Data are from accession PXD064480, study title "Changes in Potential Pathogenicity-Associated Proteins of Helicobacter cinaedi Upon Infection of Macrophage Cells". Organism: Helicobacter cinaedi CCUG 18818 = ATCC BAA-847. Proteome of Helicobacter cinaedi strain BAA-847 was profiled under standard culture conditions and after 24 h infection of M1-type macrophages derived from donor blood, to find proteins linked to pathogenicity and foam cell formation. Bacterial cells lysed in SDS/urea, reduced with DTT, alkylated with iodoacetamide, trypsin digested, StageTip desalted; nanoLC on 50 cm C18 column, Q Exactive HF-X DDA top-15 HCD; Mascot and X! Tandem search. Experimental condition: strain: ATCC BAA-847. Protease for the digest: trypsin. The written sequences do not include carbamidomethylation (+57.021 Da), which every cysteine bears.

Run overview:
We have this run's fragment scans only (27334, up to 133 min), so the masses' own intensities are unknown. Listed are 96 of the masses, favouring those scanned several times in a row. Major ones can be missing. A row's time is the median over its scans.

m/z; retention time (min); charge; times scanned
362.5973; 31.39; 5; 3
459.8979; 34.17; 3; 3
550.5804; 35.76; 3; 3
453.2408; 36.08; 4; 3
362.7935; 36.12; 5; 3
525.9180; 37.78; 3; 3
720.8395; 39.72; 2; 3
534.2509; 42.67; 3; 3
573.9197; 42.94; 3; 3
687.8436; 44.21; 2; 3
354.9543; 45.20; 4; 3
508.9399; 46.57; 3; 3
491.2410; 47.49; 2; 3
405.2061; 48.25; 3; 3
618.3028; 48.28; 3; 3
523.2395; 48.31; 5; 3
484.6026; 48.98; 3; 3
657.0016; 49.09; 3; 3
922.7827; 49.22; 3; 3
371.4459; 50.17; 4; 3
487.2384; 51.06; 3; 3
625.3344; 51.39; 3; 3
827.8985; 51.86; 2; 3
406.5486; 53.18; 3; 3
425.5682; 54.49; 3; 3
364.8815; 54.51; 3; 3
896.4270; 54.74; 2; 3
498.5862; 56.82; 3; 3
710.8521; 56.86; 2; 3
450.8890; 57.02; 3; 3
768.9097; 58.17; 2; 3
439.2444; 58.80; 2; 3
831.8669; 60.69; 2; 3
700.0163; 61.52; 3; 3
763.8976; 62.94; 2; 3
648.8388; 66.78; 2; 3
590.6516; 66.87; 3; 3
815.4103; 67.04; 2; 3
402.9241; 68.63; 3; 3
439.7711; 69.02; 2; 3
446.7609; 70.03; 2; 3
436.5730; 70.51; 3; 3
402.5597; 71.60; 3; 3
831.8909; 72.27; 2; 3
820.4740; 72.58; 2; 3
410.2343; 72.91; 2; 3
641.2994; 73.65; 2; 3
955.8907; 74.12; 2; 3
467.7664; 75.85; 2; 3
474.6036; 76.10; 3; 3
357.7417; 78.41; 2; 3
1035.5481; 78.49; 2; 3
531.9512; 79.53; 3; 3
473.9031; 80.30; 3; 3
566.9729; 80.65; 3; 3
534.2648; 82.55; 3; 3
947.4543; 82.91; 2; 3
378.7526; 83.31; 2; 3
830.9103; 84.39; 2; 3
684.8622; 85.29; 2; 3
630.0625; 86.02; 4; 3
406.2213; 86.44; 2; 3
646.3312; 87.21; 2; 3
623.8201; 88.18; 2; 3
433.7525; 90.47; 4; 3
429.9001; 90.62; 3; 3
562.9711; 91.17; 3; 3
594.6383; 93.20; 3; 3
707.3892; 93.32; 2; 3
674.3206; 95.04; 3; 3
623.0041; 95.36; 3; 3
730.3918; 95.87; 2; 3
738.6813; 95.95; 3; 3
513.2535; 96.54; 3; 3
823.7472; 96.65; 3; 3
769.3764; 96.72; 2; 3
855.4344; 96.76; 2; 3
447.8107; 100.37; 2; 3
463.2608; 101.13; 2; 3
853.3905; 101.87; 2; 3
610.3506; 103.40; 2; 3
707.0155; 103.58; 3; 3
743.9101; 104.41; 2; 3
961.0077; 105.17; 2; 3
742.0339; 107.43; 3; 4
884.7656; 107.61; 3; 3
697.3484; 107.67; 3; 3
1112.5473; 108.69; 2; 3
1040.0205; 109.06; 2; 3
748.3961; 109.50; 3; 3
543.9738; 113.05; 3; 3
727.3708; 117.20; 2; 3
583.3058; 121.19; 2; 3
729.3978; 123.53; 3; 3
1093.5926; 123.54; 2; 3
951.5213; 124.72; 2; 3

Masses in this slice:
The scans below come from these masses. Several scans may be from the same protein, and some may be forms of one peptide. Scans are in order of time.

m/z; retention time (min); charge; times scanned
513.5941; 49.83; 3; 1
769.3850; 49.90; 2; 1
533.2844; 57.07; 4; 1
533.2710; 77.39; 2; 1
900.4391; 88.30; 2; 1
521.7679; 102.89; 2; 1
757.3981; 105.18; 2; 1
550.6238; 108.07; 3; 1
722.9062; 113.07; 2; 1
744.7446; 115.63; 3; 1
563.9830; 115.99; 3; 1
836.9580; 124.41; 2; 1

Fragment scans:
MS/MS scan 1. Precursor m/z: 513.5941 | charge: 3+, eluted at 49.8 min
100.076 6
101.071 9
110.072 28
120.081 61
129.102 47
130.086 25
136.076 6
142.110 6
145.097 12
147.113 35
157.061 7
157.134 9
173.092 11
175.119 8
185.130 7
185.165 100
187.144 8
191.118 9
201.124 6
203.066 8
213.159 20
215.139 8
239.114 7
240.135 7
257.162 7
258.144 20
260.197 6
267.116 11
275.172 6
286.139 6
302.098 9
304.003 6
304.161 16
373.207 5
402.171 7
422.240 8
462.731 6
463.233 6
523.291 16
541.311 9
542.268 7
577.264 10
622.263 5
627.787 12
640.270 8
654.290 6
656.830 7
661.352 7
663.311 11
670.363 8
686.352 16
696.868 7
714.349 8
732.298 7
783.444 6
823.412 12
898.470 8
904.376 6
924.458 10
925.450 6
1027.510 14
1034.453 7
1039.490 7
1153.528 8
Interpreted peaks: {"y1": 147.113, "y2": 275.172, "y3": 422.240, "y4": 523.291, "y5": 686.352, "y6": 823.412, "y7": 924.458, "y7++": 462.731, "y8": 1039.490, "y9": 1153.528, "y9++": 577.264, "y10++": 627.787, "y11++": 663.311, "b2": 213.159, "y1-H2O": 129.102, "y1-NH3": 130.086, "y2-H2O": 257.162, "y2-NH3": 258.144, "a2": 185.165, "internal-AT-CO": 145.097, "internal-IA-CO": 157.134, "internal-AT": 173.092, "internal-IA": 185.130, "internal-TH": 239.114, "Q immonium": 101.071, "H immonium": 110.072, "F immonium": 120.081, "Y immonium": 136.076, "y7++ M+1": 463.233}
Suggested sequence: VIATNDTHYTFQK selected as M+1
Certainty: confident, 99%
Runners-up: none found
Source protein: DNA polymerase III subunit alpha (HCCG_02021, A0ABN0BDN8)

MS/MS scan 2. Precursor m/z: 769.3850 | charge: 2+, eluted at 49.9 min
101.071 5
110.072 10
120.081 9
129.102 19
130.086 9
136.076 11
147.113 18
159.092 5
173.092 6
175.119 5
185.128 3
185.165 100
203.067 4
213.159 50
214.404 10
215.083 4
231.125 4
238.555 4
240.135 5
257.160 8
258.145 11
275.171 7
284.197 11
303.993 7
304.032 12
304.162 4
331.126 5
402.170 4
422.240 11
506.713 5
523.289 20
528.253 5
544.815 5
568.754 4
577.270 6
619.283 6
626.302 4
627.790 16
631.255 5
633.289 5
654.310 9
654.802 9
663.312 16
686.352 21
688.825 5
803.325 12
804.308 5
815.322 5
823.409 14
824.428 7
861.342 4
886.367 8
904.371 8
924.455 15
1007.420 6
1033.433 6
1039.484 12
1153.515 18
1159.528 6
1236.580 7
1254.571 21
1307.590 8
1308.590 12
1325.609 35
Interpreted peaks: {"y1": 147.113, "y2": 275.171, "y3": 422.240, "y4": 523.289, "y5": 686.352, "y6": 823.409, "y7": 924.455, "y8": 1039.484, "y9": 1153.515, "y9++": 577.270, "y10": 1254.571, "y10++": 627.790, "y11": 1325.609, "y11++": 663.312, "b2": 213.159, "b3": 284.197, "y1-H2O": 129.102, "y1-NH3": 130.086, "y2-H2O": 257.160, "y2-NH3": 258.145, "y9-NH3++": 568.754, "y10-NH3++": 619.283, "y11-H2O": 1307.590, "y11-NH3": 1308.590, "y11-H2O++": 654.310, "y11-NH3++": 654.802, "a2": 185.165, "internal-AT": 173.092, "internal-IA": 185.128, "internal-TND": 331.126, "Q immonium": 101.071, "H immonium": 110.072, "F immonium": 120.081, "Y immonium": 136.076}
Suggested sequence: VIATNDTHYTFQK
Certainty: confident, 99%
Runners-up: none found
Source protein: DNA polymerase III subunit alpha (HCCG_02021, A0ABN0BDN8)

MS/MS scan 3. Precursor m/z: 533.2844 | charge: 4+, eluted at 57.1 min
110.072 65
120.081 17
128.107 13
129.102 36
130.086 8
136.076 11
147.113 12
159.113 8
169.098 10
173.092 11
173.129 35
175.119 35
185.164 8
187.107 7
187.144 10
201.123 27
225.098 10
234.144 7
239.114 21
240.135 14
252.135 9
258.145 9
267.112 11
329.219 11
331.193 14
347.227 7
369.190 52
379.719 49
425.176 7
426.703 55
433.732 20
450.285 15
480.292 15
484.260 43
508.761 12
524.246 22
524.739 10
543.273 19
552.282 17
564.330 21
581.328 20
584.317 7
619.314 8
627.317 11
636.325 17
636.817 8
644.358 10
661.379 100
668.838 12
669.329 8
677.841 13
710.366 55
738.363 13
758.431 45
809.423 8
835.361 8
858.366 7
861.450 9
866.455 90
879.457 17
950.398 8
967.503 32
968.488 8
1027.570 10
Interpreted peaks: {"y1": 175.119, "y3": 450.285, "y4": 564.330, "y5": 661.379, "y5++": 331.193, "y6": 758.431, "y6++": 379.719, "y9": 1027.570, "b2": 239.114, "b4": 425.176, "b5": 524.246, "b8": 879.457, "b9++": 508.761, "b10++": 552.282, "b12++": 636.325, "y5-NH3": 644.358, "b6-H2O": 619.314, "b8-H2O": 861.450, "b10-H2O++": 543.273, "b12-H2O++": 627.317, "b13-H2O++": 677.841, "internal-PA": 169.098, "internal-AT": 173.092, "internal-HS": 225.098, "internal-PPNFK": 584.317, "H immonium": 110.072, "F immonium": 120.081}
Suggested sequence: HTGEVILEHSPATPPNFKR
Certainty: confident, 99%
Runners-up: none found
Source protein: DNA polymerase III subunit alpha (HCCG_02021, A0ABN0BDN8)

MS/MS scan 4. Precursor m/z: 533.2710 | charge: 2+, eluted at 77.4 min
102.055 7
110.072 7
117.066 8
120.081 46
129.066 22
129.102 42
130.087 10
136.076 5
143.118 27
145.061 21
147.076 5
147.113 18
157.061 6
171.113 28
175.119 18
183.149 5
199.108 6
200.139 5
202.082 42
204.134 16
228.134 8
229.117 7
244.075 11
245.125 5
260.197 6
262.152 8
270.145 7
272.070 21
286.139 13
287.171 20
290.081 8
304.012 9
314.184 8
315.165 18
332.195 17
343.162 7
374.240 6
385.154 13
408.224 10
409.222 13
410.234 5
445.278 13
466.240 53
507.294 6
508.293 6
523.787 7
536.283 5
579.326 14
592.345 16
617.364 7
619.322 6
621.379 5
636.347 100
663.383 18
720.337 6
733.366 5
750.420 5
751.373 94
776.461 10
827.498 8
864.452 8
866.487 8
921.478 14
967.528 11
Interpreted peaks: {"y1": 175.119, "y2": 262.152, "y3": 409.222, "y4": 466.240, "y5": 579.326, "y6": 636.347, "y7": 751.373, "y8": 864.452, "y9": 921.478, "b2": 145.061, "b3": 202.082, "b4": 315.165, "y2-NH3": 245.125, "y6-NH3": 619.322, "y7-H2O": 733.366, "a2": 117.066, "a4": 287.171, "internal-GL-CO": 143.118, "internal-GL": 171.113, "internal-GGL": 228.134, "internal-LD": 229.117, "internal-GLD": 286.139, "internal-GGLD": 343.162, "F immonium": 120.081}
Suggested sequence: SGGLDGLGFSR
Certainty: confident, 99%
Runners-up: none found
Source protein: DNA polymerase III subunit alpha (HCCG_02021, A0ABN0BDN8)

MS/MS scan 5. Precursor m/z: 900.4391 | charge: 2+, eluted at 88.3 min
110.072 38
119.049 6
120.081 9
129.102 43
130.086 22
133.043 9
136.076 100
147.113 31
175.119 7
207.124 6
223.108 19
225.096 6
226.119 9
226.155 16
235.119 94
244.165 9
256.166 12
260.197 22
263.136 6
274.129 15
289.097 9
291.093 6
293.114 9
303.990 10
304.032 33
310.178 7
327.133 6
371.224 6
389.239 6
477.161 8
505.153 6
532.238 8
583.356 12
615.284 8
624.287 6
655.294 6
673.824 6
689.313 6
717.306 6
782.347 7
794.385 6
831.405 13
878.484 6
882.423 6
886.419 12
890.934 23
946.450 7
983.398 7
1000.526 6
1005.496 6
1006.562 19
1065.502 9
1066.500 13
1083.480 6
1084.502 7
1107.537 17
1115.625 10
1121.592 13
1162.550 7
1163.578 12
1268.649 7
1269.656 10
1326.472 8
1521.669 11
Interpreted peaks: none
Suggested sequence: unknown

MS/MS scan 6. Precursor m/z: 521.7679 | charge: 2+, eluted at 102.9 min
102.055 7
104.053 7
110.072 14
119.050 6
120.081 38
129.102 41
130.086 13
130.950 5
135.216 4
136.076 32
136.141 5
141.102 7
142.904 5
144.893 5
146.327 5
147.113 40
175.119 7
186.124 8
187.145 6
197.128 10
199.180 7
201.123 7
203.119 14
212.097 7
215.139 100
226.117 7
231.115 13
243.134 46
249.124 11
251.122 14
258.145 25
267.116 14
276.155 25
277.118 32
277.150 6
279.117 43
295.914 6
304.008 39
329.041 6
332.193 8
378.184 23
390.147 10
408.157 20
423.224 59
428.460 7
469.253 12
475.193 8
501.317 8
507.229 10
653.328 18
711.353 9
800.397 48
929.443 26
Interpreted peaks: {"y1": 147.113, "y2": 276.155, "y3": 423.224, "y5": 653.328, "y6": 800.397, "y7": 929.443, "b2": 243.134, "y1-H2O": 129.102, "y1-NH3": 130.086, "y2-H2O": 258.145, "a2": 215.139, "internal-MV-CO": 203.119, "internal-MV": 231.115, "internal-EF-CO": 249.124, "internal-FM-CO": 251.122, "internal-EF": 277.118, "internal-FM": 279.117, "internal-FMV": 378.184, "internal-EFM-H2O": 390.147, "internal-EFM": 408.157, "internal-EFMV": 507.229, "E immonium": 102.055, "M immonium": 104.053, "F immonium": 120.081}
Suggested sequence: IEFMVFEK
Certainty: confident, 99%
Runners-up: none found
Source protein: DNA polymerase III subunit alpha (HCCG_02021, A0ABN0BDN8)

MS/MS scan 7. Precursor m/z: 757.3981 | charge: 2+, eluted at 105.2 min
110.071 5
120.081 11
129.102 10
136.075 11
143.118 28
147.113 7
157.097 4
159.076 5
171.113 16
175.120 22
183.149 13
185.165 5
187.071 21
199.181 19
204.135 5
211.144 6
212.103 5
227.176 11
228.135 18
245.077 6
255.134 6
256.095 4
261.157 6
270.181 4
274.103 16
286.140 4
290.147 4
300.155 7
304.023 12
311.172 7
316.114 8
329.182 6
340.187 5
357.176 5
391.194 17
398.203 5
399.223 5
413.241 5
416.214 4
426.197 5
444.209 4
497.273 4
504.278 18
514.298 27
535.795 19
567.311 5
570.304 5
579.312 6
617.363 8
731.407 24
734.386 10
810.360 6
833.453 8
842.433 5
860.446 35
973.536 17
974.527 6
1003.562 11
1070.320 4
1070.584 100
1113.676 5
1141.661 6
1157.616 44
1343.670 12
Interpreted peaks: {"y1": 175.120, "y2": 290.147, "y3": 391.194, "y4": 504.278, "y5": 617.363, "y6": 731.407, "y7": 860.446, "y8": 973.536, "y9": 1070.584, "y9++": 535.795, "y10": 1157.616, "y10++": 579.312, "y12": 1343.670, "b2": 171.113, "b3": 228.135, "b4": 357.176, "b5": 444.209, "y7-H2O": 842.433, "y10-H2O++": 570.304, "b5-H2O": 426.197, "a2": 143.118, "a4": 329.182, "a5": 416.214, "internal-GE-CO": 159.076, "internal-PI-CO": 183.149, "internal-GE": 187.071, "internal-PI": 211.144, "internal-GES-H2O": 256.095, "internal-GES": 274.103, "internal-LGE": 300.155, "internal-PIE": 340.187, "internal-PIENI": 567.311}
Suggested sequence: GLGESPIENIITDR
Certainty: confident, 99%
Runners-up: none found
Source protein: DNA polymerase III subunit alpha (HCCG_02021, A0ABN0BDN8)
Looks chimeric with: LIADVGLVGYPNVGK (2+), giving y1 147.113, y2 204.135, b2 227.176, b4 413.241, y5 514.298, y7 734.386, y8 833.453, y10 1003.562

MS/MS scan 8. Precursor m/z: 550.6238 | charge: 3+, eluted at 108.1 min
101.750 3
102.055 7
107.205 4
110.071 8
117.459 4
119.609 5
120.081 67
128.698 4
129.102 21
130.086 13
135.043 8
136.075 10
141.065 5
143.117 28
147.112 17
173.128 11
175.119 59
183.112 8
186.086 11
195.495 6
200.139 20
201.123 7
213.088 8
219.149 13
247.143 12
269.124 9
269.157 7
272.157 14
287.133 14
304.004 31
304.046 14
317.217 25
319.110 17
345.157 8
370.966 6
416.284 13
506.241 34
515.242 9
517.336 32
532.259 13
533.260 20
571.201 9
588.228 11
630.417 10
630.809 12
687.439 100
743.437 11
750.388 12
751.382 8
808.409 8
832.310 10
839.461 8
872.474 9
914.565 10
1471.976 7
Interpreted peaks: none
Suggested sequence: unidentified

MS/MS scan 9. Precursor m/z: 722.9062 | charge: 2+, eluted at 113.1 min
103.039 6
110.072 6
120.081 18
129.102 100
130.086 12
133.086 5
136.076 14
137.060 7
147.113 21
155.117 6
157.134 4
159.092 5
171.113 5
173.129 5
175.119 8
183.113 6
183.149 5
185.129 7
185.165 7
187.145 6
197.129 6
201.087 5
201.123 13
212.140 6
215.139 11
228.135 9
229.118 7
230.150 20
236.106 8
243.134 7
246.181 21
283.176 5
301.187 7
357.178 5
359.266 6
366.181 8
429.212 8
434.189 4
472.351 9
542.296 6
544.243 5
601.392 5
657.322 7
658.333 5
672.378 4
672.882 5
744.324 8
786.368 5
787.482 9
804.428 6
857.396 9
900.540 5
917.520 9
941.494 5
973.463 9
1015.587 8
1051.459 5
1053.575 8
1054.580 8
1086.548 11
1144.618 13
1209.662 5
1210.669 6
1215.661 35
Interpreted peaks: {"y1": 147.113, "y2": 246.181, "y3": 359.266, "y4": 472.351, "y5": 601.392, "y6": 787.482, "y8": 1015.587, "y9": 1144.618, "y10": 1215.661, "y11++": 672.378, "b2": 230.150, "b3": 301.187, "b6": 658.333, "b8": 973.463, "b9": 1086.548, "y1-H2O": 129.102, "y1-NH3": 130.086, "b2-H2O": 212.140, "b3-H2O": 283.176, "internal-LWE": 429.212, "internal-LWEL": 542.296, "internal-EDLW": 544.243, "W immonium": 159.092, "y11++ M+1": 672.882}
Suggested sequence: TKAEDLWELIVK
Certainty: confident, 99%
Runners-up: none found
Source protein: DNA polymerase III subunit alpha (HCCG_02021, A0ABN0BDN8)

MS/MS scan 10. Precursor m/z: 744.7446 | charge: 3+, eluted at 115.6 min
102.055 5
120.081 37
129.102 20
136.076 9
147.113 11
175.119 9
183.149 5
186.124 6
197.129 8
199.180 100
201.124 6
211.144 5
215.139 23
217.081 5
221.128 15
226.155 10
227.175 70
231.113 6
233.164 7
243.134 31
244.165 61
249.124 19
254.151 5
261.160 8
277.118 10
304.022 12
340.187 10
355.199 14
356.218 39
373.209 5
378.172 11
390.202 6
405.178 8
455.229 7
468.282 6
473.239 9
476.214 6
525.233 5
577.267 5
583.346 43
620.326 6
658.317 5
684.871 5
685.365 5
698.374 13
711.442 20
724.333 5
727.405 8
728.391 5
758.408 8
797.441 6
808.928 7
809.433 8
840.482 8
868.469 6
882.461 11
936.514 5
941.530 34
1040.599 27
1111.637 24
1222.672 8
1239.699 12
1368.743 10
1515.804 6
Interpreted peaks: {"y1": 147.113, "y2": 244.165, "y3": 373.209, "y5": 583.346, "y6": 711.442, "y7": 840.482, "y8": 941.530, "y9": 1040.599, "y10": 1111.637, "y11": 1239.699, "y12": 1368.743, "y12++": 684.871, "y13": 1515.804, "y13++": 758.408, "y14++": 808.928, "y15++": 882.461, "b2": 227.175, "b3": 356.218, "y1-H2O": 129.102, "y2-H2O": 226.155, "y3-H2O": 355.199, "y4-H2O": 468.282, "y11-NH3": 1222.672, "a2": 199.180, "internal-PI-CO": 183.149, "internal-VT": 201.124, "internal-PI": 211.144, "internal-LE-CO": 215.139, "internal-FT-CO": 221.128, "internal-FT-H2O": 231.113, "internal-IF-CO": 233.164, "internal-LE": 243.134, "internal-FT": 249.124, "internal-IF": 261.160, "internal-FE": 277.118, "internal-PIE": 340.187, "internal-EIF": 390.202, "internal-FEQ": 405.178, "internal-FEQA": 476.214, "internal-FTFE": 525.233, "E immonium": 102.055, "F immonium": 120.081, "y14++ M+1": 809.433}
Suggested sequence: ILEIFTFEQAVTEKPIEPK
Certainty: confident, 99%
Runners-up: none found
Source protein: DNA polymerase III subunit alpha (HCCG_02021, A0ABN0BDN8)

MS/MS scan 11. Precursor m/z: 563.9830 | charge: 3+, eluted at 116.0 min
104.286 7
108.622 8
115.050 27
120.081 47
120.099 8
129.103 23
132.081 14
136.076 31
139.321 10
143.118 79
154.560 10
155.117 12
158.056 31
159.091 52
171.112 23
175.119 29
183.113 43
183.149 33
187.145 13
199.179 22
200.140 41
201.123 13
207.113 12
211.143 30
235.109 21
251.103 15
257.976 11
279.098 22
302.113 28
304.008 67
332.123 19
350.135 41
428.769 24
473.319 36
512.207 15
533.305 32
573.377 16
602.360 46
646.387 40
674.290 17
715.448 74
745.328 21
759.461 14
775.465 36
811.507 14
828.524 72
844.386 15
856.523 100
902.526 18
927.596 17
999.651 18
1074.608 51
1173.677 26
Interpreted peaks: {"y1": 175.119, "y4": 473.319, "y5": 602.360, "y6": 715.448, "y7": 828.524, "y8": 927.596, "y7-NH3": 811.507, "b4-NH3": 512.207, "b5-H2O": 674.290, "b6-H2O": 745.328, "b7-H2O": 844.386, "a2": 200.140, "internal-DYA": 350.135, "Y immonium": 136.076, "W immonium": 159.091}
Suggested sequence: QVWDYAVLLEGLKR
Certainty: probable, 90%
Runners-up: none found
Source protein: DNA polymerase III subunit alpha (HCCG_02021, A0ABN0BDN8)

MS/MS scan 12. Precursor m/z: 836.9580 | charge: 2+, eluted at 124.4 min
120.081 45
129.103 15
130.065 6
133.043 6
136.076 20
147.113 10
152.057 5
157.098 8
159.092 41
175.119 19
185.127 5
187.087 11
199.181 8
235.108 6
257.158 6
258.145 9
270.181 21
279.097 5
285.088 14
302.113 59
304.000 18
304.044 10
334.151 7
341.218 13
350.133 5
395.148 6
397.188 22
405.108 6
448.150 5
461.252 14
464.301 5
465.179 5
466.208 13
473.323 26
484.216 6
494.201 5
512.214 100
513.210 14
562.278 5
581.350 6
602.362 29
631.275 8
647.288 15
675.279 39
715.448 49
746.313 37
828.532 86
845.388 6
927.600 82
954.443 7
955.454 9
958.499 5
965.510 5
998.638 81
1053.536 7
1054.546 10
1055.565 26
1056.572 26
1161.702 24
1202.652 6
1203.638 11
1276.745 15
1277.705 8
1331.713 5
Against scan 11, the neutral mass is about 17.03 Da lighter. Recurring here: scan 11's y1, y4, y5, y6, y7 and y8.
Interpreted peaks: {"y1": 175.119, "y4": 473.323, "y5": 602.362, "y6": 715.448, "y7": 828.532, "y8": 927.600, "y8++": 464.301, "y9": 998.638, "y10": 1161.702, "y10++": 581.350, "b3": 397.188, "b4": 512.214, "b5": 675.279, "b6": 746.313, "b7": 845.388, "b4-H2O": 494.201, "b9-H2O": 1053.536, "a5": 647.288, "internal-YA": 235.108, "internal-DY": 279.097, "internal-WD": 302.113, "internal-DYA": 350.133, "internal-WDY": 465.179, "Y immonium": 136.076, "W immonium": 159.092}
Suggested sequence: (pyro)-QVWDYAVLLEGLKR
Certainty: confident, 99%
Runners-up: none found
Source protein: DNA polymerase III subunit alpha (HCCG_02021, A0ABN0BDN8)

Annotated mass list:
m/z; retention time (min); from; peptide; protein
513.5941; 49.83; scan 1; VIATNDTHYTFQK selected as M+1; DNA polymerase III subunit alpha (A0ABN0BDN8)
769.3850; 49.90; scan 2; VIATNDTHYTFQK; DNA polymerase III subunit alpha (A0ABN0BDN8)
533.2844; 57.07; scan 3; HTGEVILEHSPATPPNFKR; DNA polymerase III subunit alpha (A0ABN0BDN8)
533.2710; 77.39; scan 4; SGGLDGLGFSR; DNA polymerase III subunit alpha (A0ABN0BDN8)
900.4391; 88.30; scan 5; unassigned; -
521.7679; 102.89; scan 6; IEFMVFEK; DNA polymerase III subunit alpha (A0ABN0BDN8)
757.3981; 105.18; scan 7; GLGESPIENIITDR; DNA polymerase III subunit alpha (A0ABN0BDN8)
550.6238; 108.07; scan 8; unassigned; -
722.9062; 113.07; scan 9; TKAEDLWELIVK; DNA polymerase III subunit alpha (A0ABN0BDN8)
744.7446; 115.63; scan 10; ILEIFTFEQAVTEKPIEPK; DNA polymerase III subunit alpha (A0ABN0BDN8)
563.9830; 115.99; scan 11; QVWDYAVLLEGLKR; DNA polymerase III subunit alpha (A0ABN0BDN8)
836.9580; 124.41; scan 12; (pyro)-QVWDYAVLLEGLKR; DNA polymerase III subunit alpha (A0ABN0BDN8)

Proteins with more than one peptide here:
- Scans 1, 2, 3, 4, 6, 7, 9, 10, 11 and 12: 8 peptides of DNA polymerase III subunit alpha (HCCG_02021, A0ABN0BDN8). These scans cover residues 207-219, 293-311, 544-557, 782-793, 886-899, 931-941, 1072-1079 and 1110-1128 of its 1144 residues.